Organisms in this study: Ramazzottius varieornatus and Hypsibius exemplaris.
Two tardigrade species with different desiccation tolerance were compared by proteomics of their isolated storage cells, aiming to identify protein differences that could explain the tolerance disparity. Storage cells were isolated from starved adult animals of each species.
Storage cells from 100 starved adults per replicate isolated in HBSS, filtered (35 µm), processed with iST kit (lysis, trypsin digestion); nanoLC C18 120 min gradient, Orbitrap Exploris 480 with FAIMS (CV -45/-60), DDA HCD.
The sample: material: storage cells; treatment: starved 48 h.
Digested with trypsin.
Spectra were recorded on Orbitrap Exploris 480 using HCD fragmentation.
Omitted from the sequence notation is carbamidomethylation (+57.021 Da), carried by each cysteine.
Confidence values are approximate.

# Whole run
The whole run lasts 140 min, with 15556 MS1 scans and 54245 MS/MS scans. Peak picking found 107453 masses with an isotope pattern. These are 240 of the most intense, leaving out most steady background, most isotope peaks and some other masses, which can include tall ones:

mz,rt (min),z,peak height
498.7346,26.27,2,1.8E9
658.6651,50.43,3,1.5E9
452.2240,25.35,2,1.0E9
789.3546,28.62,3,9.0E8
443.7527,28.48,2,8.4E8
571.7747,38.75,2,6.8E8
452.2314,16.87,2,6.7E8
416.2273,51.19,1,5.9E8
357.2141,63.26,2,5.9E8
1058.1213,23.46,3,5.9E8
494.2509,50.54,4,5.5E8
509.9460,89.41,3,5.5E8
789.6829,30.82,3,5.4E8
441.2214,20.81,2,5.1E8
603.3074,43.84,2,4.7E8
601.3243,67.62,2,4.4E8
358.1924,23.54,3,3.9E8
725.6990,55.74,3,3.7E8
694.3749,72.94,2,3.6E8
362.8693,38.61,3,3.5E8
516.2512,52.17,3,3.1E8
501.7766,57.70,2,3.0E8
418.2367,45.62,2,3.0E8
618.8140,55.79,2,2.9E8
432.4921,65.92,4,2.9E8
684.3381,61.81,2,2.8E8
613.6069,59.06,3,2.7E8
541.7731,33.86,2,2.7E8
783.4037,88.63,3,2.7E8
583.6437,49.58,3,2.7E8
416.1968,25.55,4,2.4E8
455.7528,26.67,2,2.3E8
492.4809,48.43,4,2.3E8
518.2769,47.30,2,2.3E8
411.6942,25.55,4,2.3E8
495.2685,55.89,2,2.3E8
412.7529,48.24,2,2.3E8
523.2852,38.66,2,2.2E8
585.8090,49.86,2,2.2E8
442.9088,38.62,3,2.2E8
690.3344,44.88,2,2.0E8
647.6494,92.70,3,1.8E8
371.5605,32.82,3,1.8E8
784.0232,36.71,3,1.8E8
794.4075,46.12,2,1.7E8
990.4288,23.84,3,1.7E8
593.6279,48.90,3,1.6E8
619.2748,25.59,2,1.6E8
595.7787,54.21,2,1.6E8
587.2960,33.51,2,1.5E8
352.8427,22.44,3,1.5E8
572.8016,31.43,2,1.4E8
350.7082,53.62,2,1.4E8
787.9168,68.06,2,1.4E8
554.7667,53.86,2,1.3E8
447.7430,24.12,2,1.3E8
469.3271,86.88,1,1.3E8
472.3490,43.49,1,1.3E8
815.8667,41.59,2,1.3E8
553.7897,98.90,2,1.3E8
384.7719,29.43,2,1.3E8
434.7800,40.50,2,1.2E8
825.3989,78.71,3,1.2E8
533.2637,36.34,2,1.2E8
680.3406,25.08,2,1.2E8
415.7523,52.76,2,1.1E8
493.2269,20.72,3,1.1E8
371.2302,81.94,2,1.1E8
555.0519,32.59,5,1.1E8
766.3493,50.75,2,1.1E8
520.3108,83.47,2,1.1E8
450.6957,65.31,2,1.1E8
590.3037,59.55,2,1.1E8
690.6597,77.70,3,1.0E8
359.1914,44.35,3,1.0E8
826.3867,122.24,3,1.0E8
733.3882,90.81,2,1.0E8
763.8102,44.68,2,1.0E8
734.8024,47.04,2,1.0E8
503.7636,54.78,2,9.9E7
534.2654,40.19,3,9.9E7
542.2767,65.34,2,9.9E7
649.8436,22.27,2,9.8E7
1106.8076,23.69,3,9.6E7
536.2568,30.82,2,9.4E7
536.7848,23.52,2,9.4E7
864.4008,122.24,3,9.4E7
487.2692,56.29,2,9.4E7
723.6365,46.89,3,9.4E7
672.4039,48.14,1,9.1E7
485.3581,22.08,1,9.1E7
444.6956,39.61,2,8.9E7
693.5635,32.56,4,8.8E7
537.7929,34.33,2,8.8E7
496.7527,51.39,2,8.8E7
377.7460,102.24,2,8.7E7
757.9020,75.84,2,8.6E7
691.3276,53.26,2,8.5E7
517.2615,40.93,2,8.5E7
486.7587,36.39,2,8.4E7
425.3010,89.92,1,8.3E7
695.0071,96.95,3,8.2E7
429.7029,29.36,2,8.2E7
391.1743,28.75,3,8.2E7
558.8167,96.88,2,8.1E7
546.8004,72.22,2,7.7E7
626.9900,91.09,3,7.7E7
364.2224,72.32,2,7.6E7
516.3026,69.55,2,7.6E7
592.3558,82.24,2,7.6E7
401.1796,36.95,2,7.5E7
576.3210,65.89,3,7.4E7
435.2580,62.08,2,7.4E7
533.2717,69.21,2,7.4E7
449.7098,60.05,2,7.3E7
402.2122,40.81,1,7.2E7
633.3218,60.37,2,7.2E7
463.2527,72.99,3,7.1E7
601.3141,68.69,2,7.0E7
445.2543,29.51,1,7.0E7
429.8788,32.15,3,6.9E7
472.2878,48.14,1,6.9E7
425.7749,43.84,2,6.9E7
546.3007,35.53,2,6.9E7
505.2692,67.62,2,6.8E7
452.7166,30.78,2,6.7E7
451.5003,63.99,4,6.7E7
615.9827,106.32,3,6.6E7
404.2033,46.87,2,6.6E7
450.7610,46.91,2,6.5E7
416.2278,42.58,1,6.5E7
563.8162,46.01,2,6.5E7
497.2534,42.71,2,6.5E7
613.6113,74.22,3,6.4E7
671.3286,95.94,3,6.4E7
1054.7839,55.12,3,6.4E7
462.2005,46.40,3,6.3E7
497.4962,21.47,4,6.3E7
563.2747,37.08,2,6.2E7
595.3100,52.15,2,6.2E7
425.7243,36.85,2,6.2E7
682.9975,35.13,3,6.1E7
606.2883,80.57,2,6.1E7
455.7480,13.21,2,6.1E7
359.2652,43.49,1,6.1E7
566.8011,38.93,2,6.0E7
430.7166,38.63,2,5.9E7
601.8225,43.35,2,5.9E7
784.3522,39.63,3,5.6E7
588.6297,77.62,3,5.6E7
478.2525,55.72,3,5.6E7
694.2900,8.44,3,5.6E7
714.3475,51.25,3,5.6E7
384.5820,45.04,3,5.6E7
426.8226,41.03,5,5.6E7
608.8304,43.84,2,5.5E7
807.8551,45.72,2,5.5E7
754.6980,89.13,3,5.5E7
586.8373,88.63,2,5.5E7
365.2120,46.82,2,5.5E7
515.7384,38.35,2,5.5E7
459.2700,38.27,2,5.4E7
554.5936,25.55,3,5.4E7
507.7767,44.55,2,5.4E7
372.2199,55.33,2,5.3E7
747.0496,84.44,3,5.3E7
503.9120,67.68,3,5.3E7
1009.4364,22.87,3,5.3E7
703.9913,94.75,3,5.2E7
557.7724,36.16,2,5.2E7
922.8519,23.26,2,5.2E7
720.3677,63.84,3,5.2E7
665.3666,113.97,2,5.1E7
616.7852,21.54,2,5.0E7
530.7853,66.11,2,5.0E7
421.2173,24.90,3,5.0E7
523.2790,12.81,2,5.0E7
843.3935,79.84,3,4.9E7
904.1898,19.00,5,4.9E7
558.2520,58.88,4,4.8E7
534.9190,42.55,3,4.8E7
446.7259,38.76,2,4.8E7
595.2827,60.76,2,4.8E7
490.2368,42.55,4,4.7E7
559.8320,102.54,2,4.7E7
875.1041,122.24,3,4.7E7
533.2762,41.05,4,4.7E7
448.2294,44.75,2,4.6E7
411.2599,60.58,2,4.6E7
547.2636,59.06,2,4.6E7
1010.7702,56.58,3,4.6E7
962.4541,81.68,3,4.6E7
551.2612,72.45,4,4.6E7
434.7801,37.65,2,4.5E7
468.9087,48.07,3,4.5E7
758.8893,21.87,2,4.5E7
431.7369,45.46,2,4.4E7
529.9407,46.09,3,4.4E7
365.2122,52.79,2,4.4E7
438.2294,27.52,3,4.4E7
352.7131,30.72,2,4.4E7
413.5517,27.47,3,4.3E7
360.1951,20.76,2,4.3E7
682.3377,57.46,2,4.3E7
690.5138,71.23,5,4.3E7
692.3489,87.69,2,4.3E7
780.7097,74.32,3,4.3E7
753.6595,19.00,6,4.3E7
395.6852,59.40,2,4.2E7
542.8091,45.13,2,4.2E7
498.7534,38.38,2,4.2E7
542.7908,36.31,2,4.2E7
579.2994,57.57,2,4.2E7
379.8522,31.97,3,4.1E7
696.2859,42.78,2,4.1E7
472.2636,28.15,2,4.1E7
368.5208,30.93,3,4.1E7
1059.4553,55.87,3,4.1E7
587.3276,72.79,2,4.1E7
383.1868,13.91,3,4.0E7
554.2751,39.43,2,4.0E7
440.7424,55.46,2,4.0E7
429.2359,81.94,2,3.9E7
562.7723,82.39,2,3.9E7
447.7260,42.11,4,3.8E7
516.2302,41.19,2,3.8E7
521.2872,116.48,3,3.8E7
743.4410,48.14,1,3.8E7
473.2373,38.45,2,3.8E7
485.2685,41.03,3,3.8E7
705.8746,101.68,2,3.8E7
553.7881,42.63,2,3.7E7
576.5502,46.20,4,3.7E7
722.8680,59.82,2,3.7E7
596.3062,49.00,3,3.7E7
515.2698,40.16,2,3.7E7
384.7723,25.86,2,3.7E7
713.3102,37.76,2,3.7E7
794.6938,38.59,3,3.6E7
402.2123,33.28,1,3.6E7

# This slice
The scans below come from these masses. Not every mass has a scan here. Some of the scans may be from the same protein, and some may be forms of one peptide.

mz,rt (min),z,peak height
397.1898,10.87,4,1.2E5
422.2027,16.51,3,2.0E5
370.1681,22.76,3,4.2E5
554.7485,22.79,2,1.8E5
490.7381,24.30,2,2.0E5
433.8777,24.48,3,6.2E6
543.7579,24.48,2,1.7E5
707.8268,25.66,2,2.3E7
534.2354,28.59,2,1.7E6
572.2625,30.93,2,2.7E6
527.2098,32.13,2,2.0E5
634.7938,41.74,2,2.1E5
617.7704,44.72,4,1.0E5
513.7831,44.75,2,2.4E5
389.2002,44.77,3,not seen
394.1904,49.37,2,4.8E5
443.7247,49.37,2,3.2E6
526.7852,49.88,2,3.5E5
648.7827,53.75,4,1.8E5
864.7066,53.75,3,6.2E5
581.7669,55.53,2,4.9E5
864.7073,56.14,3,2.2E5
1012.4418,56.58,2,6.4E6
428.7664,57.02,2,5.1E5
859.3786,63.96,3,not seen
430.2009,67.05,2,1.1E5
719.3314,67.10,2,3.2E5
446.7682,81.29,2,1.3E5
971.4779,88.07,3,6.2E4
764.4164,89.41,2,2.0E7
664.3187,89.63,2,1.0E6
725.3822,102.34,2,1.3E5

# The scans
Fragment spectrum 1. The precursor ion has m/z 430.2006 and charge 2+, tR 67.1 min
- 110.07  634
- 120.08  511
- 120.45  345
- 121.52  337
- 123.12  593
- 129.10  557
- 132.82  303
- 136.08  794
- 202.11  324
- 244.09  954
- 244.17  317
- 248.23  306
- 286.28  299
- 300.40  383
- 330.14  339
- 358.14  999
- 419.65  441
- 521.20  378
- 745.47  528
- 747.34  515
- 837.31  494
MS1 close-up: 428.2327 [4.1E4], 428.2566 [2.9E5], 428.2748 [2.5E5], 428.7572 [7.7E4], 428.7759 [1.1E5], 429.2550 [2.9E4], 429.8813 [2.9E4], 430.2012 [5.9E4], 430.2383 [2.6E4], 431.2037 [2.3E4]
Peptide candidates: unknown

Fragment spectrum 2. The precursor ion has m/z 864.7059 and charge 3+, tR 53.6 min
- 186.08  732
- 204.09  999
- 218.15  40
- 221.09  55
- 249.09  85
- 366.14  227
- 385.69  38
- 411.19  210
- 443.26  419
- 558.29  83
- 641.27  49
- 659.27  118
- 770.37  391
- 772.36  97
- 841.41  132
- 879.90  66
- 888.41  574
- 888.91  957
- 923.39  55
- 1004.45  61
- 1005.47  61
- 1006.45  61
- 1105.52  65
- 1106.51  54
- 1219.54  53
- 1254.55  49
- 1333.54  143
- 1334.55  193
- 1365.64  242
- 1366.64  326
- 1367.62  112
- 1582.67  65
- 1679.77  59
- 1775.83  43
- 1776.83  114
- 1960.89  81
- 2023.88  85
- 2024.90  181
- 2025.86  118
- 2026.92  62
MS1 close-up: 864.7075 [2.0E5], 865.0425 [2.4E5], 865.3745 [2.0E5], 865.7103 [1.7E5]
Peptide candidates:
1) M(ox)TPPSEPYTYAPDDPQAK with O-linked sugar of composition HexNAc2Hex1 (+568.212 Da) (unlocalised) (probable, 90%)
Protein: Uncharacterized protein (RvY_07384-1, A0A1D1V1Y9)
Identified fragments: 204.09 ox HexNAc, 888.91 y_16++ isotope, 186.08 ox HexNAc-H2O, 888.41 y_16++, 443.26 y_4, 770.37 y_7, 1366.64 y_12 isotope, 1365.64 y_12, 366.14 ox HexHexNAc, 411.19 internal-PPSE, 2024.90 Y0 isotope, 841.41 y_8, 659.27 b_6, 2023.88 Y0, 249.09 b_2, 558.29 y_5, 879.90 y_16-NH3++, 1105.52 y_10, 221.09 a_2, 1254.55 b_11, 641.27 b_6-H2O, 1775.83 y_16, 218.15 y_2, 385.69 y_7++

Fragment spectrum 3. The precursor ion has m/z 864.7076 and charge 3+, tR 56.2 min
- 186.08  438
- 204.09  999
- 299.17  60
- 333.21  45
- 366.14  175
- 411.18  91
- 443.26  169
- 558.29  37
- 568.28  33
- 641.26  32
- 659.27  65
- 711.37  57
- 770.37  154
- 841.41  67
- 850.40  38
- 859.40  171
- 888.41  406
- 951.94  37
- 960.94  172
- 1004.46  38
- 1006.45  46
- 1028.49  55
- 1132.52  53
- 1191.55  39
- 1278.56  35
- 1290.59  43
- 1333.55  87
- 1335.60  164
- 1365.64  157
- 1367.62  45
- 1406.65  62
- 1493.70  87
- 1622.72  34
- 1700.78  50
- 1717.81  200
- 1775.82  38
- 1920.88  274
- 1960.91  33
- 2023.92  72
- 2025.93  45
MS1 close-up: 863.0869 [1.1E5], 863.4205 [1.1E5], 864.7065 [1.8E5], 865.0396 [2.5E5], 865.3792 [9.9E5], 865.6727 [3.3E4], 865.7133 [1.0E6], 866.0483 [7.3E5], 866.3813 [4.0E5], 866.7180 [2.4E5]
Peptide candidates:
1) M(ox)TPPSEPYTYAPDDPQAK, carrying O-linked sugar of composition HexNAc2Hex1 (+568.212 Da) at an undetermined site (probable, 90%)
Protein: Uncharacterized protein (RvY_07384-1, A0A1D1V1Y9)
Identified fragments: 204.09 ox HexNAc, 186.08 ox HexNAc-H2O, 888.41 y_16++, 366.14 ox HexHexNAc, 443.26 y_4, 1365.64 y_12, 770.37 y_7, 2023.92 Y0, 841.41 y_8, 659.27 b_6, 1004.46 y_9, 1775.82 y_16, 558.29 y_5, 641.26 b_6-H2O

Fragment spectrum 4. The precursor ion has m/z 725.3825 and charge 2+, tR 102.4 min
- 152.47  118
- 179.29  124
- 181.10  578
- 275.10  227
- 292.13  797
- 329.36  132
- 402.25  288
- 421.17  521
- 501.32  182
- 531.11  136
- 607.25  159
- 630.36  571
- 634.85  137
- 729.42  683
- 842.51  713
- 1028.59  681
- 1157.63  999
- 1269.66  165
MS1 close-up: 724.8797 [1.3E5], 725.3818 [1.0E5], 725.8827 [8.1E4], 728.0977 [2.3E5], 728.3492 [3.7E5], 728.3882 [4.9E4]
Peptide candidates:
1) YQEWLVEVGIGR with an M+1 precursor (confident, 99%)
Protein: Uncharacterized protein (RvY_00407-1, A0A1D1UDM2)
Identified fragments: 1157.63 y_10, 292.13 b_2, 842.51 y_8, 729.42 y_7, 1028.59 y_9, 630.36 y_6, 421.17 b_3, 402.25 y_4, 275.10 b_2-NH3, 501.32 y_5, 607.25 b_4

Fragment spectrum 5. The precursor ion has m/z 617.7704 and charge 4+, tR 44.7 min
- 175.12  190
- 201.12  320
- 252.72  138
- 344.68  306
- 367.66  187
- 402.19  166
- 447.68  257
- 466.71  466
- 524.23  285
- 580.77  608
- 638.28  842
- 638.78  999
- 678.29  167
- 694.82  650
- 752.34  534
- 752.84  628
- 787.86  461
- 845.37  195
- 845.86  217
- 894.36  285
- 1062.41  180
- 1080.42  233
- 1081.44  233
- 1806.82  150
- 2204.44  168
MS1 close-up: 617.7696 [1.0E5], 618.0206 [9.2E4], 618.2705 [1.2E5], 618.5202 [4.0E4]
Peptide candidates:
1) YERDNTDADLDLDEDNNRER (confident, 99%)
Protein: Uncharacterized protein (RvY_07384-1, A0A1D1V1Y9)
Identified fragments: 638.78 y_10++ isotope, 638.28 y_10++, 694.82 y_11++, 752.84 y_12++ isotope, 580.77 y_9++, 752.34 y_12++, 466.71 y_7++, 787.86 y_13++, 344.68 y_5++, 524.23 y_8++, 894.36 b_7, 447.68 b_7++, 1080.42 b_9, 845.37 y_14++, 175.12 y_1, 1062.41 b_9-H2O, 678.29 b_5, 402.19 y_6++

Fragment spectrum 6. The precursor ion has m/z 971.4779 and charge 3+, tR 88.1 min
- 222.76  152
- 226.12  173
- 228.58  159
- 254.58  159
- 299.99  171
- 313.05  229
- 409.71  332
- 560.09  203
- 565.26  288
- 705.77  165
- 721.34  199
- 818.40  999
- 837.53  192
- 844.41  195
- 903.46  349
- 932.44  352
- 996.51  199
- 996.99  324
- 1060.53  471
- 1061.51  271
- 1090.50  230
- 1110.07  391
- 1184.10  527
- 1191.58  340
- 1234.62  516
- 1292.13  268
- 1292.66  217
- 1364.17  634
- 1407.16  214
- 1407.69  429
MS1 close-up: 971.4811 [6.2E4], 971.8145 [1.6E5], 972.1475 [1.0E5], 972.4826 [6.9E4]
Peptide candidates:
1) VSGSDTFVQWRPVVYTSANPGVSDSTR (probable, 90%)
Protein: Uncharacterized protein (RvY_00407-1, A0A1D1UDM2)
Identified fragments: 818.40 y_8, 1060.53 y_19++, 1110.07 y_20++, 932.44 y_9, 903.46 y_17++, 1191.58 y_12, 409.71 y_8++, 565.26 y_5, 1090.50 y_11, 1407.16 y_26++, 996.51 y_18++, 721.34 y_7, 226.12 b_3-H2O

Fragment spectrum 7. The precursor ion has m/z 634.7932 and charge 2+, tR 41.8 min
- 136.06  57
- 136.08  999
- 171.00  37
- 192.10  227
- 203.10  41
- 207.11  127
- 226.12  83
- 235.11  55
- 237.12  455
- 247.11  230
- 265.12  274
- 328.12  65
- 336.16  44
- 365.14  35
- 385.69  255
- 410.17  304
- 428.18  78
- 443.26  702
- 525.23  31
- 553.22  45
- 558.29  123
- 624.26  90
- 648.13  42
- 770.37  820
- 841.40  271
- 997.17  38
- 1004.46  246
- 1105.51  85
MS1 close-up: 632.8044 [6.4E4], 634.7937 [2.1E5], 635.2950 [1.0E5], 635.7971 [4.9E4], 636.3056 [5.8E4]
Peptide candidates:
1) YTYAPDDPQAK (confident, 99%)
Protein: Uncharacterized protein (RvY_07384-1, A0A1D1V1Y9)
Identified fragments: 136.08 imm(Y), 770.37 y_7, 443.26 y_4, 237.12 a_2, 410.17 b_3-H2O, 265.12 b_2, 841.40 y_8, 385.69 y_7++, 1004.46 y_9, 247.11 b_2-H2O, 207.11 internal-YA-CO, 558.29 y_5, 1105.51 y_10, 226.12 internal-PQ, 428.18 b_3, 328.12 internal-PDD, 235.11 internal-YA, 553.22 internal-PDDPQ, 336.16 internal-TYA

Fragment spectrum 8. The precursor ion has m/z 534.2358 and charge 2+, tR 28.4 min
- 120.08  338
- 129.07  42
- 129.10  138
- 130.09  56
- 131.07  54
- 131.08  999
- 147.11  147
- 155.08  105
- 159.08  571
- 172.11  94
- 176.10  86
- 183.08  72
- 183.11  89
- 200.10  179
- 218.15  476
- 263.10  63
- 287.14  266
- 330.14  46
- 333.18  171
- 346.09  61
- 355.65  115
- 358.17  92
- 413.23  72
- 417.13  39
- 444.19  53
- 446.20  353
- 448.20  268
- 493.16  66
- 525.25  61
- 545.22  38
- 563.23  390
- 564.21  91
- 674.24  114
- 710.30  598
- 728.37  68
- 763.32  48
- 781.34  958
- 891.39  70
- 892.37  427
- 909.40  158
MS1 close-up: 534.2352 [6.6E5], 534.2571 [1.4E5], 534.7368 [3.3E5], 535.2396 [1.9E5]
Peptide candidates:
1) SAQAFDDDAK (confident, 99%)
Protein: Transferrin receptor-like dimerisation domain-containing protein (RvY_00737-1, A0A1D1UHG8)
Identified fragments: 131.08 a_2, 781.34 y_7, 710.30 y_6, 159.08 b_2, 218.15 y_2, 892.37 y_8-NH3, 563.23 y_5, 446.20 y_8-H2O++, 120.08 imm(F), 448.20 y_4, 287.14 b_3, 200.10 internal-AQ, 333.18 y_3, 909.40 y_8, 147.11 y_1, 129.10 y_1-H2O, 355.65 y_6++, 172.11 internal-AQ-CO, 358.17 b_4, 891.39 y_8-H2O, 493.16 internal-FDDD, 263.10 internal-FD, 346.09 internal-DDD, 130.09 y_1-NH3, 763.32 y_7-H2O, 417.13 internal-DDDA, 545.22 y_5-H2O

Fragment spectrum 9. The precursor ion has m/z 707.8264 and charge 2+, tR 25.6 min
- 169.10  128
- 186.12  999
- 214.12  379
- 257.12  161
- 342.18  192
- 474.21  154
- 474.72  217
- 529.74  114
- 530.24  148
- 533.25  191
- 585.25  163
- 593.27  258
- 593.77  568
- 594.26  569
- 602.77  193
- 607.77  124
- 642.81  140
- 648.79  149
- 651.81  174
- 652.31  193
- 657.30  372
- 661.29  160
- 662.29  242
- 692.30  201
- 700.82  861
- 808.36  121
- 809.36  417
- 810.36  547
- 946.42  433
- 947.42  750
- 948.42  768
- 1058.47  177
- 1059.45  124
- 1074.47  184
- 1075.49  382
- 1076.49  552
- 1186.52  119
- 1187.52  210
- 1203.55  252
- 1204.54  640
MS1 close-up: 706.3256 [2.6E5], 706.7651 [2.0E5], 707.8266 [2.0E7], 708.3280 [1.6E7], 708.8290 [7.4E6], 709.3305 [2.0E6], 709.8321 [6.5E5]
Peptide candidates:
1) NVQQHFENQRD (likely, 65%)
Protein: Uncharacterized protein (RvY_07384-1, A0A1D1V1Y9), if the peptide is right
Identified fragments: 186.12 a_2, 214.12 b_2, 342.18 b_3, 661.29 y_5, 808.36 y_6

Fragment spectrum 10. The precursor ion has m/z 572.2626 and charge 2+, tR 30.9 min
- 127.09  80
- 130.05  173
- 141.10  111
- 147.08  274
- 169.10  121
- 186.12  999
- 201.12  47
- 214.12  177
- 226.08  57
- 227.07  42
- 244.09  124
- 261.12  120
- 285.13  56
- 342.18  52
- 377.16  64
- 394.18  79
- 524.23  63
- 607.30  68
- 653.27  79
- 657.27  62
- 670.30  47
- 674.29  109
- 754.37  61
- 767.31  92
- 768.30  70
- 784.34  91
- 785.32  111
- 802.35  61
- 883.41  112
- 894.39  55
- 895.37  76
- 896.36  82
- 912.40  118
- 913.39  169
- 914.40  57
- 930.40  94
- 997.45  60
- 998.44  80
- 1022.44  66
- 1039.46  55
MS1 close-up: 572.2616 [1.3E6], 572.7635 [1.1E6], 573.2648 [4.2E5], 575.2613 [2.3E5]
Peptide candidates:
1) NVQQHFENQ (confident, 99%)
Protein: Uncharacterized protein (RvY_07384-1, A0A1D1V1Y9)
Identified fragments: 186.12 a_2, 147.08 y_1, 214.12 b_2, 130.05 y_1-NH3, 913.39 y_7-NH3, 244.09 y_2-NH3, 261.12 y_2, 912.40 y_7-H2O, 883.41 b_7, 785.32 y_6-NH3, 674.29 y_5, 930.40 y_7, 784.34 y_6-H2O, 394.18 internal-QQH, 607.30 b_5, 657.27 y_5-NH3, 802.35 y_6, 754.37 b_6, 997.45 b_8, 285.13 internal-HF, 342.18 b_3

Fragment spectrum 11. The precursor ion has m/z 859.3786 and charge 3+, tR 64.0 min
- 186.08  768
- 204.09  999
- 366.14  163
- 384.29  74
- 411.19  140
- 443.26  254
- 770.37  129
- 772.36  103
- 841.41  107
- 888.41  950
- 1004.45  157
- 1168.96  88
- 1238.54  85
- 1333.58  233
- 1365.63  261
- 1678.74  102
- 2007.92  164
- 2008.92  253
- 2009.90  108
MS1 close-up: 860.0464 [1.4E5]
Peptide candidates:
1) MTPPSEPYTYAPDDPQAK with O-linked sugar of composition HexNAc2Hex1 (+568.212 Da) (unlocalised) (probable, 90%)
Protein: Uncharacterized protein (RvY_07384-1, A0A1D1V1Y9)
Identified fragments: 204.09 ox HexNAc, 888.41 y_16++, 186.08 ox HexNAc-H2O, 1365.63 y_12, 443.26 y_4, 2008.92 Y0 isotope, 2007.92 Y0, 366.14 ox HexHexNAc, 1004.45 b_9, 411.19 internal-PPSE, 770.37 y_7, 841.41 y_8, 1678.74 y_15, 1238.54 b_11

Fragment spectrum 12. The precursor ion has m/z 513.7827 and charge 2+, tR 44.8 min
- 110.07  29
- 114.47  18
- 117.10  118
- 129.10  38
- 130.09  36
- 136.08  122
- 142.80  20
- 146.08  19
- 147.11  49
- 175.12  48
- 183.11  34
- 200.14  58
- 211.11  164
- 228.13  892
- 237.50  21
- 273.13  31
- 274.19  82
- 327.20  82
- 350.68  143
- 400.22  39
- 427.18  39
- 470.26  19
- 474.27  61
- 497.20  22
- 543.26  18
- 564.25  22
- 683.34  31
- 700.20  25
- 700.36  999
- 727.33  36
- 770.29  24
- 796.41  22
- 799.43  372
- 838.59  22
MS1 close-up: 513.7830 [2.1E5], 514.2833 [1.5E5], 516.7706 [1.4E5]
Peptide candidates:
1) VQVPEAEVR (confident, 98%)
Protein: Acyl carrier protein (RvY_05711-1, A0A1D1V2L7)
Identified fragments: 700.36 y_6, 228.13 b_2, 799.43 y_7, 211.11 b_2-NH3, 350.68 y_6++, 274.19 y_2, 327.20 b_3, 474.27 y_4, 200.14 a_2, 175.12 y_1, 427.18 internal-PEAE, 400.22 y_7++, 683.34 y_6-NH3

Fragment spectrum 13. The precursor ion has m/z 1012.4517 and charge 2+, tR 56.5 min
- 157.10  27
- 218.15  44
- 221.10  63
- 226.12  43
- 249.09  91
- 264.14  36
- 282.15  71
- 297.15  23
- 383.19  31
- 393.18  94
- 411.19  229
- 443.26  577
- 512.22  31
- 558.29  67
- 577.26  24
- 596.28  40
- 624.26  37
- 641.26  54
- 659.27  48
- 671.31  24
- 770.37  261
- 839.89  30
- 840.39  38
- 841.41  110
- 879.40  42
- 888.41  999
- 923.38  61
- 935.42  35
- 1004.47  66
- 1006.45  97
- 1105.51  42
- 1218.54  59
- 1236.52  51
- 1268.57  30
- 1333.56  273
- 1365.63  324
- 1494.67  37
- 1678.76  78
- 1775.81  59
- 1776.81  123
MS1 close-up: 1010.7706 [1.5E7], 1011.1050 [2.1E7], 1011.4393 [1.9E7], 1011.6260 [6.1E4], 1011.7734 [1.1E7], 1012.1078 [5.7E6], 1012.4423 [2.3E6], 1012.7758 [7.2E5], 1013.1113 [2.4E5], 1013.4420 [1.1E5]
Relative to scan 7, this peptide measures about 755.32 Da heavier. Recurring here: scan 7's y_4, y_5, y_7, y_8, y_9 and y_10.
Peptide candidates:
1) M(ox)TPPSEPYTYAPDDPQAK (confident, 99%)
Protein: Uncharacterized protein (RvY_07384-1, A0A1D1V1Y9)
Identified fragments: 888.41 y_16++, 443.26 y_4, 1365.63 y_12, 1333.56 b_12-H2O, 770.37 y_7, 411.19 internal-PPSE, 1776.81 y_16 isotope, 841.41 y_8, 249.09 b_2, 1678.76 y_15, 282.15 b_3-CH4SO, 558.29 y_5, 1004.47 y_9, 221.10 a_2, 1775.81 y_16, 641.26 b_6-H2O, 1236.52 b_11-H2O, 659.27 b_6, 218.15 y_2, 226.12 internal-PQ, 1105.51 y_10, 879.40 y_16-H2O++, 840.39 y_15++ isotope, 624.26 internal-PDDPQA, 1494.67 y_13, 383.19 internal-TPPS, 512.22 b_5-H2O, 1268.57 y_11, 839.89 y_15++, 671.31 internal-PPSEPY, 297.15 internal-PQA

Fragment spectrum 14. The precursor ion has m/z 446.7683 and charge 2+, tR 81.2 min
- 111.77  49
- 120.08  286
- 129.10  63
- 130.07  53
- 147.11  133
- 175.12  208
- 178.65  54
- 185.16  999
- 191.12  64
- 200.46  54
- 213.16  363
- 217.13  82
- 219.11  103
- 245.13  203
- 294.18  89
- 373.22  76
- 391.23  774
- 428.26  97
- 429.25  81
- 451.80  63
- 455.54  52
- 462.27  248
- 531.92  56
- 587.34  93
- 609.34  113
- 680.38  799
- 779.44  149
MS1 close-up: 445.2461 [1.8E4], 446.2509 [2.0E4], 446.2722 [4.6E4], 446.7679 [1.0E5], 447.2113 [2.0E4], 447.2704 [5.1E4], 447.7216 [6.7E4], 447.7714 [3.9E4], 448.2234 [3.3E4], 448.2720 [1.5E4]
Peptide candidates:
1) LVAFAPFK (confident, 99%)
Protein: Nucleolar protein 56 (BV898_07953, A0A1W0WS33, Hypsibius exemplaris)
Identified fragments: 185.16 a_2, 680.38 y_6, 391.23 y_3, 213.16 b_2, 120.08 imm(F), 462.27 y_4, 779.44 y_7, 147.11 y_1, 609.34 y_5, 219.11 internal-AF, 294.18 y_2, 373.22 y_3-H2O, 191.12 internal-AF-CO, 129.10 y_1-H2O

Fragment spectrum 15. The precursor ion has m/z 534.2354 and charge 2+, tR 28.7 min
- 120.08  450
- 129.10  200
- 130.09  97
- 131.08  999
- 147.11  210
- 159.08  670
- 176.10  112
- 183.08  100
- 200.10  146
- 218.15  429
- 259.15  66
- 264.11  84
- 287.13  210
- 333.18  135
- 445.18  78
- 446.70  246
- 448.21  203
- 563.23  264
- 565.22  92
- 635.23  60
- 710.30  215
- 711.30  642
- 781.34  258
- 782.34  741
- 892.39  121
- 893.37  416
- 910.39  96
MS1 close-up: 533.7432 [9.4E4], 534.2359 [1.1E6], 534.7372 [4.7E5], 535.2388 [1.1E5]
The same precursor as scan 8 and at about the same time. The peaks in common include scan 8's b_3, y_1, y_2, y_3, y_4, y_5, y_6 and y_7.
Peptide candidates:
1) SAQAFDDDAK (confident, 99%)
Protein: Transferrin receptor-like dimerisation domain-containing protein (RvY_00737-1, A0A1D1UHG8)
Identified fragments: 131.08 a_2, 159.08 b_2, 120.08 imm(F), 218.15 y_2, 563.23 y_5, 781.34 y_7, 710.30 y_6, 147.11 y_1, 287.13 b_3, 448.21 y_4, 129.10 y_1-H2O, 200.10 internal-AQ, 333.18 y_3, 130.09 y_1-NH3

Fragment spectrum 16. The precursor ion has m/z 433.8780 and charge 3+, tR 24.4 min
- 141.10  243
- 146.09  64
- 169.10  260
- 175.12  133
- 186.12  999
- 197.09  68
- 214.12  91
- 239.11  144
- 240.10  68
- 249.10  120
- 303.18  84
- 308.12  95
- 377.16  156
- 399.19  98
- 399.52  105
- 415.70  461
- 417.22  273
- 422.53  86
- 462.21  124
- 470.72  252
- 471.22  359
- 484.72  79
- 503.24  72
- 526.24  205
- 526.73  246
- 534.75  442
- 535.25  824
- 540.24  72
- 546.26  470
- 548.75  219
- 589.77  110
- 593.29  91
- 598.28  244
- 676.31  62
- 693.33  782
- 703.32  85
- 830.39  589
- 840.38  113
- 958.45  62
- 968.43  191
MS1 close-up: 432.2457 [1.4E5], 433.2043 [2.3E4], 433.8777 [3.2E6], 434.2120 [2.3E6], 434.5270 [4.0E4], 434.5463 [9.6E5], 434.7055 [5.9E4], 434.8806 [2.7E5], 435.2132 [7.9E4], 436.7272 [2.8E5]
Relative to scan 10, this peptide measures about 156.10 Da heavier. Shared peaks include that scan's b_2. Shifted by that mass: scan 10's y_1 to 303.18 (y_2 here), y_2 to 417.22 (y_3 here), y_5 to 830.39 (y_6 here), y_6 to 958.45 (y_7 here).
Peptide candidates:
1) NVQQHFENQR (confident, 99%)
Protein: Uncharacterized protein (RvY_07384-1, A0A1D1V1Y9)
Identified fragments: 186.12 a_2, 535.25 y_8-NH3++, 693.33 y_5, 830.39 y_6, 546.26 y_4, 415.70 y_6++, 534.75 y_8-H2O++, 471.22 y_7-NH3++, 417.22 y_3, 470.72 y_7-H2O++, 175.12 y_1, 214.12 b_2, 593.29 y_9++, 303.18 y_2, 197.09 b_2-NH3, 958.45 y_7

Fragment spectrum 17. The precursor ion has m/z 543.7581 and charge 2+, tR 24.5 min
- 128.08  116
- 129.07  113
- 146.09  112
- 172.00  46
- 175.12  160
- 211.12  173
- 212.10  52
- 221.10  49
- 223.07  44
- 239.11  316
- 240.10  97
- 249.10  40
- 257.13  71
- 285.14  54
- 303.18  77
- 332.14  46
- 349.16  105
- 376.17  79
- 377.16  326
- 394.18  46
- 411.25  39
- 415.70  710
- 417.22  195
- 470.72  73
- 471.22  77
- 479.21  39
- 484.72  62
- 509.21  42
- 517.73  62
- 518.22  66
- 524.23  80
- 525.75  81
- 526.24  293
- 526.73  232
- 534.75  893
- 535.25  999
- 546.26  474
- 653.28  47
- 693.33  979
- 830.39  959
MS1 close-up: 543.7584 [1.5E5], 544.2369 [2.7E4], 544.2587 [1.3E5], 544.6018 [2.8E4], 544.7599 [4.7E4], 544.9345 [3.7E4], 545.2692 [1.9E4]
Relative to scan 16, this peptide measures about 213.11 Da lighter. The two peak together, so the shorter may have broken off the longer in the ion source. Shared peaks include that scan's y_1, y_2, y_3, y_4, y_5, y_6 and y_6++.
Peptide candidates:
1) QQHFENQR (confident, 99%)
Protein: Uncharacterized protein (RvY_07384-1, A0A1D1V1Y9)
Identified fragments: 535.25 precursor-NH3++, 693.33 y_5, 830.39 y_6, 534.75 precursor-H2O++, 415.70 y_6++, 546.26 y_4, 377.16 b_3-NH3, 239.11 b_2-H2O, 417.22 y_3, 175.12 y_1, 240.10 b_2-NH3, 524.23 b_4-NH3, 376.17 b_3-H2O, 303.18 y_2, 471.22 y_7-H2O++ isotope, 470.72 y_7-H2O++, 257.13 b_2, 285.14 internal-HF, 394.18 b_3

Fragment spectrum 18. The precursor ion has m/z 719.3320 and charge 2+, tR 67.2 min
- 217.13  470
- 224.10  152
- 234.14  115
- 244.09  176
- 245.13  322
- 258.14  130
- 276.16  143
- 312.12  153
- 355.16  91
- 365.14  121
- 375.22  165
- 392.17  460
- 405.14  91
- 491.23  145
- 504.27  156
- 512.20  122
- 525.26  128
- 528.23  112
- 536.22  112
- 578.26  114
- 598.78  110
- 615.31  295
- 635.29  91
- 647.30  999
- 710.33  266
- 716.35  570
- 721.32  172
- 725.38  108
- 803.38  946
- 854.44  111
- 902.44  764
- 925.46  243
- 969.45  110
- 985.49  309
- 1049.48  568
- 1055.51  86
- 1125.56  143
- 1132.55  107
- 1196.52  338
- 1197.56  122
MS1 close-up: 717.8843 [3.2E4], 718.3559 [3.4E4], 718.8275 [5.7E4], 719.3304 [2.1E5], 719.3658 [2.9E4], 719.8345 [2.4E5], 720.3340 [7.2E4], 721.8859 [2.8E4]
Peptide candidates:
1) GSPFM(ox)VSPDEVEK (confident, 99%)
Protein: Inorganic pyrophosphatase (RvY_10972-1, A0A1D1VGM3)
Identified fragments: 647.30 y_11++, 803.38 y_7, 902.44 y_8, 716.35 y_6, 1049.48 y_9, 217.13 internal-PF-CO, 392.17 internal-PFM(ox), 245.13 internal-PF, 985.49 y_9-CH4SO, 615.31 y_11-CH4SO++, 710.33 precursor-H2O++, 375.22 y_3, 504.27 y_4, 224.10 b_3-H2O, 491.23 internal-PFM(ox)V, 276.16 y_2, 258.14 y_2-H2O, 578.26 internal-PFM(ox)VS, 536.22 b_5, 598.78 y_10++, 1132.55 y_10-CH4SO

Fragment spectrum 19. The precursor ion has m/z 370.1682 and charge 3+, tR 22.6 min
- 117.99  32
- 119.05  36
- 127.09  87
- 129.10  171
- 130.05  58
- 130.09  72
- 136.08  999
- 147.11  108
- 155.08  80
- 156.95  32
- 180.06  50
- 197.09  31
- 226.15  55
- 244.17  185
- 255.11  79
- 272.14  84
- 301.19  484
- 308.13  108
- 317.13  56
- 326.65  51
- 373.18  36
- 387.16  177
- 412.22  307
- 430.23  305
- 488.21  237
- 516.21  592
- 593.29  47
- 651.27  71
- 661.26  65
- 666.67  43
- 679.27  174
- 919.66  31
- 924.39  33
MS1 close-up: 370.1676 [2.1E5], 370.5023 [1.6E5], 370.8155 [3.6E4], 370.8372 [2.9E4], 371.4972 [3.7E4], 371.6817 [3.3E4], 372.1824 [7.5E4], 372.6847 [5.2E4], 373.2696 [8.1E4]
Peptide candidates:
1) DRDEYEGPK (confident, 99%)
Protein: Uncharacterized protein (RvY_07384-1, A0A1D1V1Y9)
Identified fragments: 136.08 imm(Y), 516.21 b_4, 301.19 y_3, 412.22 y_4-H2O, 430.23 y_4, 488.21 a_4, 244.17 y_2, 387.16 b_3, 679.27 b_5, 129.10 y_1-H2O, 147.11 y_1, 127.09 internal-GP-CO, 272.14 b_2, 155.08 internal-GP, 255.11 b_2-NH3, 130.09 y_1-NH3, 651.27 a_5, 661.26 b_5-H2O, 226.15 y_2-H2O, 593.29 y_5

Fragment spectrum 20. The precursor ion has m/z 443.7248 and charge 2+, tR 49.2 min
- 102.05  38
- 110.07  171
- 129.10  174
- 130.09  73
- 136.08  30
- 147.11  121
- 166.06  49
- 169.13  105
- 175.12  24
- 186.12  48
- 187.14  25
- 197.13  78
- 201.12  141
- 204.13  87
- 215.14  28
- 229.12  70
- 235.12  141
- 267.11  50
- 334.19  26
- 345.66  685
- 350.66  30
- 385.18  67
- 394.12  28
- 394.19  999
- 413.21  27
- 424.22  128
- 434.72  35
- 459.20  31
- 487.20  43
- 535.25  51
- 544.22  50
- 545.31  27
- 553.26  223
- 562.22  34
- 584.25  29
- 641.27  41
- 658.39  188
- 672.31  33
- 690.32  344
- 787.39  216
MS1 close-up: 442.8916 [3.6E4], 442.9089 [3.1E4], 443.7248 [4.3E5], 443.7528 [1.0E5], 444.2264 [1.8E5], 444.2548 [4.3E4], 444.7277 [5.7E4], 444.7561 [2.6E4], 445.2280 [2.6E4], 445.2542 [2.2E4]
Peptide candidates:
1) VPHEGYGK (confident, 99%)
Protein: Uncharacterized protein (RvY_07384-1, A0A1D1V1Y9)
Identified fragments: 394.19 y_7++, 345.66 y_6++, 690.32 y_6, 553.26 y_5, 129.10 y_1-H2O, 110.07 imm(H), 235.12 internal-PH, 424.22 y_4, 147.11 y_1, 169.13 a_2, 204.13 y_2, 197.13 b_2, 130.09 y_1-NH3, 385.18 y_7-H2O++, 535.25 y_5-H2O, 267.11 internal-HE, 186.12 y_2-H2O, 487.20 internal-HEGY, 641.27 internal-PHEGYG, 102.05 imm(E), 434.72 precursor-H2O++, 672.31 y_6-H2O, 136.08 imm(Y), 584.25 internal-PHEGY, 334.19 b_3

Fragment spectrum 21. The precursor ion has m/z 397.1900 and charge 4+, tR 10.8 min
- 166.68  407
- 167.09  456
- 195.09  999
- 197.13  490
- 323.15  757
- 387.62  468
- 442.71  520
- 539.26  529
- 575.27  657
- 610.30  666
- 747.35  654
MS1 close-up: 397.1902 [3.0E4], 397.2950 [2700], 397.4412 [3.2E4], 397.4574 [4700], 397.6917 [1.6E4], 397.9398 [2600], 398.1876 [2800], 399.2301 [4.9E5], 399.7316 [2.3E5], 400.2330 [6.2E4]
Peptide candidates:
1) GHQPQGPHHAGSGYR (probable, 90%)
Protein: Uncharacterized protein (RvY_07384-1, A0A1D1V1Y9)
Identified fragments: 195.09 b_2, 323.15 b_3, 610.30 y_6, 575.27 y_11-NH3++, 747.35 y_7, 539.26 y_5, 442.71 y_8++, 167.09 a_2

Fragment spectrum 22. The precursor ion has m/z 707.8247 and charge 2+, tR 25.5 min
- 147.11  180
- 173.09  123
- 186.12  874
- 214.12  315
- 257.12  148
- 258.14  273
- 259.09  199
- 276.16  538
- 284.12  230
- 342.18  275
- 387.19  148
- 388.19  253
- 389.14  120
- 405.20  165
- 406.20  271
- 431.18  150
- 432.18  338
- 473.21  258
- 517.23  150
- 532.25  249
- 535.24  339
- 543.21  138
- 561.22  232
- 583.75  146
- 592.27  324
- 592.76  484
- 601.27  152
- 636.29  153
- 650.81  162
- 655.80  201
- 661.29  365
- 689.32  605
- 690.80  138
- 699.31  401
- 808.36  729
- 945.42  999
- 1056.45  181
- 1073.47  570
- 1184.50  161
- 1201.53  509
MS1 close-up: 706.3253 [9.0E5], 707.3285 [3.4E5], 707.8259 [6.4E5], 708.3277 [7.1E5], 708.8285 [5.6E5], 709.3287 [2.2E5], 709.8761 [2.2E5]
Against scan 16, the neutral mass is about 115.02 Da heavier. Recurring here: scan 16's b_2. Shifted by that mass, divided by the ion's charge: scan 16's y_3 to 532.25 (y_4 here), y_4 to 661.29 (y_5 here), y_5 to 808.36 (y_6 here), y_6 to 945.42 (y_7 here), y_6++ to 473.21 (y_7++ here).
Peptide candidates:
1) NVQQHFENQRD (confident, 99%)
Protein: Uncharacterized protein (RvY_07384-1, A0A1D1V1Y9)
Identified fragments: 945.42 y_7, 186.12 a_2, 808.36 y_6, 1073.47 y_8, 1201.53 y_9, 592.76 y_9-NH3++, 699.31 precursor-NH3++, 661.29 y_5, 592.27 y_9-H2O++, 214.12 b_2, 342.18 b_3, 473.21 y_7++, 532.25 y_4, 1056.45 y_8-NH3, 650.81 y_10++, 1184.50 y_9-NH3, 601.27 y_9++, 257.12 internal-QQ

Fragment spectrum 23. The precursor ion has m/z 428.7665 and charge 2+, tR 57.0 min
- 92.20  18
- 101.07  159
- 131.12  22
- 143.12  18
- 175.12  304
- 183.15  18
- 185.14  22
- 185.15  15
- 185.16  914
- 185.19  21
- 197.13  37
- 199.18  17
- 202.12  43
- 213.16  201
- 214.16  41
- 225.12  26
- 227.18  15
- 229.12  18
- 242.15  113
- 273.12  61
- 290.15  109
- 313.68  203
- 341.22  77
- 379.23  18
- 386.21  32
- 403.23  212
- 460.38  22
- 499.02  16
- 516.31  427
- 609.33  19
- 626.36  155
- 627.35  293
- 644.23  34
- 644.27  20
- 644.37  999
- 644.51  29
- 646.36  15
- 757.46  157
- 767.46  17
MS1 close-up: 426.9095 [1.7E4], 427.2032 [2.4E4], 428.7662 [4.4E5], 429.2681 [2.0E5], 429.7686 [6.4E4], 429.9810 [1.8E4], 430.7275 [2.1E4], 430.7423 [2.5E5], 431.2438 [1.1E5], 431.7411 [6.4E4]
Peptide candidates:
1) VIQLIDR (confident, 99%)
Protein: Transferrin receptor-like dimerisation domain-containing protein (RvY_00737-1, A0A1D1UHG8)
Identified fragments: 644.37 y_5, 185.16 a_2, 516.31 y_4, 175.12 y_1, 627.35 y_5-NH3, 403.23 y_3, 313.68 y_5-H2O++, 213.16 b_2, 101.07 imm(Q), 757.46 y_6, 626.36 y_5-H2O, 242.15 internal-IQ, 290.15 y_2, 341.22 b_3, 273.12 y_2-NH3, 214.16 internal-IQ-CO, 386.21 y_3-NH3, 229.12 internal-ID, 379.23 y_6++, 199.18 internal-LI-CO, 227.18 internal-LI

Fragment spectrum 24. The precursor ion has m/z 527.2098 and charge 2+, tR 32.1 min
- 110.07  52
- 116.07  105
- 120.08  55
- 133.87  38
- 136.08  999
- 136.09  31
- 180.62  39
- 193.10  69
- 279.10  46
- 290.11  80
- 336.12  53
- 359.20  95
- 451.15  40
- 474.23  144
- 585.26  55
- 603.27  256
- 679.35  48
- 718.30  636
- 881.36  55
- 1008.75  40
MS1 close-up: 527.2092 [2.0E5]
Peptide candidates:
1) DGYDEDRSP (confident, 99%)
Protein: Uncharacterized protein (RvY_07384-1, A0A1D1V1Y9)
Identified fragments: 136.08 imm(Y), 718.30 y_6, 603.27 y_5, 474.23 y_4, 116.07 y_1, 359.20 y_3, 585.26 y_5-H2O, 881.36 y_7, 336.12 b_3, 279.10 internal-YD, 451.15 b_4

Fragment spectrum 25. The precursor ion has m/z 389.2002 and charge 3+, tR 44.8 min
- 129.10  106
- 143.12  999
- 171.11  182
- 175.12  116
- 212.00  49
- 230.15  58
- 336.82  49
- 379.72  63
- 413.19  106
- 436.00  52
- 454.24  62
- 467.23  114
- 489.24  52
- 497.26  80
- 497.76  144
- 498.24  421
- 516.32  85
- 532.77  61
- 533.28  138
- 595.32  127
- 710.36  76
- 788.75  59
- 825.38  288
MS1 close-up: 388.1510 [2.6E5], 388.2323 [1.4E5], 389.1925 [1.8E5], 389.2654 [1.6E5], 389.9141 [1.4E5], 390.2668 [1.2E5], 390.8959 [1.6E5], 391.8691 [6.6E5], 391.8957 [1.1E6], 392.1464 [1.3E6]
Peptide candidates:
1) GLGLDDKYER (confident, 99%)
Protein: Uncharacterized protein (RvY_07384-1, A0A1D1V1Y9)
Identified fragments: 143.12 a_2, 498.24 y_8++, 825.38 y_6, 171.11 b_2, 595.32 y_4, 175.12 y_1, 467.23 y_3, 413.19 y_6++, 710.36 y_5, 489.24 y_8-H2O++

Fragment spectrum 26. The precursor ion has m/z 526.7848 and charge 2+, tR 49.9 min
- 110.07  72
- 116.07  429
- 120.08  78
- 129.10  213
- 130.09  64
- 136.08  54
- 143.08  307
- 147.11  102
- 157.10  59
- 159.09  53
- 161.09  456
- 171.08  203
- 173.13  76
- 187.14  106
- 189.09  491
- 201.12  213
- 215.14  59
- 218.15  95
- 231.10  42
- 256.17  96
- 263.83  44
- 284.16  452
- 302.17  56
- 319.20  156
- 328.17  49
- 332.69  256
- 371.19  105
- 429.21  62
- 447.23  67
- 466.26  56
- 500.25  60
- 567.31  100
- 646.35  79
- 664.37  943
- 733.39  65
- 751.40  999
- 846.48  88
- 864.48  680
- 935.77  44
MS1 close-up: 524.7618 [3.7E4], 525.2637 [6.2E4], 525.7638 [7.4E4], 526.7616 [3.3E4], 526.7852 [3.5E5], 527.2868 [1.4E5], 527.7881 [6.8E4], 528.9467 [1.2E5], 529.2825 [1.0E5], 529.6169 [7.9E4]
Peptide candidates:
1) STLSPTFTAK (confident, 99%)
Protein: Cytochrome P450 (RvY_18101-1, A0A1D1WAM6)
Identified fragments: 751.40 y_7, 664.37 y_6, 864.48 y_8, 189.09 b_2, 161.09 a_2, 284.16 y_5++, 332.69 y_6++, 129.10 y_1-H2O, 201.12 y_2-NH3, 171.08 b_2-H2O, 319.20 y_3, 187.14 internal-TL-CO, 371.19 b_4-H2O, 147.11 y_1, 567.31 y_5, 218.15 y_2, 846.48 y_8-H2O, 646.35 y_6-H2O, 120.08 imm(F), 447.23 internal-PTFT, 733.39 y_7-H2O, 130.09 y_1-NH3, 215.14 internal-TL, 302.17 b_3, 466.26 y_4

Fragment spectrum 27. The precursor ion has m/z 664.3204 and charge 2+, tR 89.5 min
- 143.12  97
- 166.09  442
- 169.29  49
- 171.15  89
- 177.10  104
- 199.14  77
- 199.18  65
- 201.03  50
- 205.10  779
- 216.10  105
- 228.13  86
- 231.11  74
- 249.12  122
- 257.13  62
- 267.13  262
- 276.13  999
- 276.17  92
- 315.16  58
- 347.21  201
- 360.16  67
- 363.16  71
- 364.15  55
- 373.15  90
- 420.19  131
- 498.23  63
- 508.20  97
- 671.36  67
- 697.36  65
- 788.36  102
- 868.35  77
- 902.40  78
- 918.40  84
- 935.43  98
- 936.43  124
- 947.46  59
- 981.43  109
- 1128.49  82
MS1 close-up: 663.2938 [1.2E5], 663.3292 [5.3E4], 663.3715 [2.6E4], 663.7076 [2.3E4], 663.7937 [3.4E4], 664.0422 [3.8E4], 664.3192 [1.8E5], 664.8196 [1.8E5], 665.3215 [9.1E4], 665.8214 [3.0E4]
Peptide candidates: none found

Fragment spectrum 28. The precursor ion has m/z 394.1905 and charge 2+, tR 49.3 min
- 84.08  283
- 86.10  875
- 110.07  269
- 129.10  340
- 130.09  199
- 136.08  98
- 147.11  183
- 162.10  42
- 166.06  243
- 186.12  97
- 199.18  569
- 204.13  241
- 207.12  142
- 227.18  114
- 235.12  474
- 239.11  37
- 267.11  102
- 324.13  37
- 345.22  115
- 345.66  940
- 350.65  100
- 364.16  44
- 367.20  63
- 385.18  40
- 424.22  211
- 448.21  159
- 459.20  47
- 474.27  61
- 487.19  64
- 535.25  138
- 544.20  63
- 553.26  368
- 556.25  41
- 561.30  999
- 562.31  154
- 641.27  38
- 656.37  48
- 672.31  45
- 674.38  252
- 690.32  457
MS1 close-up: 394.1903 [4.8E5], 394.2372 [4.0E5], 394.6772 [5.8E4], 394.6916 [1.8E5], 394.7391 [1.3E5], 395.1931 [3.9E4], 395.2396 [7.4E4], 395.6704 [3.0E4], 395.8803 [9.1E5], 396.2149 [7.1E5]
Against scan 20, the neutral mass is about 99.07 Da lighter. The two peak together, so the shorter may have broken off the longer in the ion source. Shared peaks include that scan's y_1, y_2, y_4, y_5, y_6 and y_6++. Moved by the same mass: scan 20's b_3 to 235.12 (b_2 here).
Peptide candidates:
1) PHEGYGK (confident, 99%)
Protein: Uncharacterized protein (RvY_07384-1, A0A1D1V1Y9)
Identified fragments: 345.66 y_6++, 235.12 b_2, 690.32 y_6, 553.26 y_5, 129.10 y_1-H2O, 84.08 imm(K-NH3), 110.07 imm(H), 204.13 y_2, 424.22 y_4, 130.09 y_1-NH3, 147.11 y_1, 207.12 a_2, 535.25 y_5-H2O, 267.11 internal-HE, 136.08 imm(Y), 186.12 y_2-H2O, 487.19 internal-HEGY, 367.20 y_3, 672.31 y_6-H2O, 364.16 b_3, 385.18 precursor-H2O++, 641.27 b_6, 239.11 internal-HE-CO, 324.13 internal-HEG

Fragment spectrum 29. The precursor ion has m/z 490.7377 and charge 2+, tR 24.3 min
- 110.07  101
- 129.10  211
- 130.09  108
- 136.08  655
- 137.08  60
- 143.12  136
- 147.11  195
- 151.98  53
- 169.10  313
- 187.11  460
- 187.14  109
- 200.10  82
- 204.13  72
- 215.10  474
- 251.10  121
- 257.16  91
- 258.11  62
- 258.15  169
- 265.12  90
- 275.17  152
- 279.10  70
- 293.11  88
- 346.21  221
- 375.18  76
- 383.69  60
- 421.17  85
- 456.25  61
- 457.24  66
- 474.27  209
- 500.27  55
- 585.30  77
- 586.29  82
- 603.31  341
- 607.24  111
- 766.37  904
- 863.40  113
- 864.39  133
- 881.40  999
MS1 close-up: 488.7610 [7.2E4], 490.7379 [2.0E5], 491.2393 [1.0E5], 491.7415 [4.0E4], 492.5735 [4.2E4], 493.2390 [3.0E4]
Peptide candidates:
1) VDYEQAQK (confident, 99%)
Protein: Cytochrome P450 (RvY_18101-1, A0A1D1WAM6)
Identified fragments: 881.40 y_7, 766.37 y_6, 136.08 imm(Y), 215.10 b_2, 187.11 a_2, 603.31 y_5, 346.21 y_3, 129.10 y_1-H2O, 474.27 y_4, 147.11 y_1, 258.15 y_2-NH3, 275.17 y_2, 251.10 internal-DY-CO, 130.09 y_1-NH3, 257.16 y_2-H2O, 265.12 internal-YE-CO, 293.11 internal-YE, 421.17 internal-YEQ, 200.10 internal-QA, 585.30 y_5-H2O, 375.18 y_6-NH3++, 279.10 internal-DY, 457.24 y_4-NH3, 456.25 y_4-H2O, 383.69 y_6++, 137.08 imm(Y) isotope

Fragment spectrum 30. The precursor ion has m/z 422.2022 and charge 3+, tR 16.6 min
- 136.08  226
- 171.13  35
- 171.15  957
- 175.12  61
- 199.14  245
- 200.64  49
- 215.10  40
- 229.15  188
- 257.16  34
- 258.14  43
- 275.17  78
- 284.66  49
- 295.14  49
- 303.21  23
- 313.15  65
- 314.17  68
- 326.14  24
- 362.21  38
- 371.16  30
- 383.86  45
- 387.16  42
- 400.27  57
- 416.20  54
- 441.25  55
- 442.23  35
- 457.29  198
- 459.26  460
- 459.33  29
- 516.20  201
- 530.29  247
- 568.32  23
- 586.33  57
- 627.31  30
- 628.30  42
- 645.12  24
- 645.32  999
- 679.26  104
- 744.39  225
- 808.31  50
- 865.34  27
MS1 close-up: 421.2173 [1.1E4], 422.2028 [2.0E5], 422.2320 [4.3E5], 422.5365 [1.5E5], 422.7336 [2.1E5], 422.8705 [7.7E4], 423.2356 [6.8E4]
Relative to scan 19, the neutral mass is about 156.10 Da heavier. The peaks in common include that scan's b_3, b_4 and b_5. Shifted by that mass: scan 19's y_1 to 303.21 (y_2 here), y_2 to 400.27 (y_3 here), y_3 to 457.29 (y_4 here), y_4 to 586.33 (y_5 here).
Peptide candidates:
1) DRDEYEGPKR (confident, 99%)
Protein: Uncharacterized protein (RvY_07384-1, A0A1D1V1Y9)
Identified fragments: 136.08 imm(Y), 516.20 b_4, 457.29 y_4, 229.15 y_4++, 679.26 b_5, 175.12 y_1, 586.33 y_5, 400.27 y_3, 416.20 precursor-H2O+++, 808.31 b_6, 284.66 y_5-H2O++, 200.64 y_3++, 383.86 y_9+++, 387.16 b_3, 865.34 b_7, 568.32 y_5-H2O, 303.21 y_2
Likely interfering peptide: VVDAPSQK [z=2] - 199.14 b_2, 275.17 y_2, 314.17 b_3, 362.21 y_3, 459.26 y_4, 530.29 y_5, 645.32 y_6, 744.39 y_7

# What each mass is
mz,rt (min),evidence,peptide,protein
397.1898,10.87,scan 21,GHQPQGPHHAGSGYR,Uncharacterized protein (A0A1D1V1Y9)
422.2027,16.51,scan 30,DRDEYEGPKR,Uncharacterized protein (A0A1D1V1Y9)
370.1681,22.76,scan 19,DRDEYEGPK,Uncharacterized protein (A0A1D1V1Y9)
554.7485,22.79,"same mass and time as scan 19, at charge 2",DRDEYEGPK,Uncharacterized protein (A0A1D1V1Y9)
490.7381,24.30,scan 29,VDYEQAQK,Cytochrome P450 (A0A1D1WAM6)
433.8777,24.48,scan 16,NVQQHFENQR,Uncharacterized protein (A0A1D1V1Y9)
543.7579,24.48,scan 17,QQHFENQR,Uncharacterized protein (A0A1D1V1Y9)
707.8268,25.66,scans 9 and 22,NVQQHFENQRD,Uncharacterized protein (A0A1D1V1Y9)
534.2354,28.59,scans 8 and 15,SAQAFDDDAK,Transferrin receptor-like dimerisation domain-containing protein (A0A1D1UHG8)
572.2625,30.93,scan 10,NVQQHFENQ,Uncharacterized protein (A0A1D1V1Y9)
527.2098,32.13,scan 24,DGYDEDRSP,Uncharacterized protein (A0A1D1V1Y9)
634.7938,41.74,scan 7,YTYAPDDPQAK,Uncharacterized protein (A0A1D1V1Y9)
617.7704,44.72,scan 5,YERDNTDADLDLDEDNNRER,Uncharacterized protein (A0A1D1V1Y9)
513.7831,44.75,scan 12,VQVPEAEVR,Acyl carrier protein (A0A1D1V2L7)
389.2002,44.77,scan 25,GLGLDDKYER,Uncharacterized protein (A0A1D1V1Y9)
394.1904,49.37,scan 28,PHEGYGK,Uncharacterized protein (A0A1D1V1Y9)
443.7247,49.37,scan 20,VPHEGYGK,Uncharacterized protein (A0A1D1V1Y9)
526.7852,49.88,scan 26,STLSPTFTAK,Cytochrome P450 (A0A1D1WAM6)
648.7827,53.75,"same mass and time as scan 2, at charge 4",M(ox)TPPSEPYTYAPDDPQAK + O-linked sugar of composition HexNAc2Hex1 (+568.212 Da) (site open),Uncharacterized protein (A0A1D1V1Y9)
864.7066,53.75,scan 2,"M(ox)TPPSEPYTYAPDDPQAK and O-linked sugar of composition HexNAc2Hex1 (+568.212 Da), position not fixed by the fragments",Uncharacterized protein (A0A1D1V1Y9)
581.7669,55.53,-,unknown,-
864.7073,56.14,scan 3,M(ox)TPPSEPYTYAPDDPQAK + O-linked sugar of composition HexNAc2Hex1 (+568.212 Da) (site open),Uncharacterized protein (A0A1D1V1Y9)
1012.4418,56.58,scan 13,M(ox)TPPSEPYTYAPDDPQAK,Uncharacterized protein (A0A1D1V1Y9)
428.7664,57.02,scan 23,VIQLIDR,Transferrin receptor-like dimerisation domain-containing protein (A0A1D1UHG8)
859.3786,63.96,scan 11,"MTPPSEPYTYAPDDPQAK, carrying O-linked sugar of composition HexNAc2Hex1 (+568.212 Da) at an undetermined site",Uncharacterized protein (A0A1D1V1Y9)
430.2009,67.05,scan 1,unknown,-
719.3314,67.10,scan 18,GSPFM(ox)VSPDEVEK,Inorganic pyrophosphatase (A0A1D1VGM3)
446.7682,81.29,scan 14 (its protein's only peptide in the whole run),LVAFAPFK,Nucleolar protein 56 (A0A1W0WS33) (rests on one peptide)
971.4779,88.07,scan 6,VSGSDTFVQWRPVVYTSANPGVSDSTR,Uncharacterized protein (A0A1D1UDM2)
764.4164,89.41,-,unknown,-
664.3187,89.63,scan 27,unknown,-
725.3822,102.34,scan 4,YQEWLVEVGIGR with an M+1 precursor,Uncharacterized protein (A0A1D1UDM2)

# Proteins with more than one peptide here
- Scans 2, 3, 5, 7, 10, 11, 13, 16, 17, 19, 20, 21, 22, 24, 25, 28 and 30: 14 peptides of Uncharacterized protein (RvY_07384-1, A0A1D1V1Y9). These scans cover residues 32-57, 88-98, 174-200, 293-307, 342-350 and 381-390 of its 544 residues. Scan 9 may belong here too.
- Scans 4 and 6: 2 peptides of Uncharacterized protein (RvY_00407-1, A0A1D1UDM2). These scans cover residues 278-304 and 365-376 of its 439 residues.
- Scans 8, 15 and 23: 2 peptides of Transferrin receptor-like dimerisation domain-containing protein (RvY_00737-1, A0A1D1UHG8). These scans cover residues 73-82 and 176-182 of its 198 residues.
- Scans 26 and 29: 2 peptides of Cytochrome P450 (RvY_18101-1, A0A1D1WAM6). These scans cover residues 140-149 and 370-377 of its 523 residues.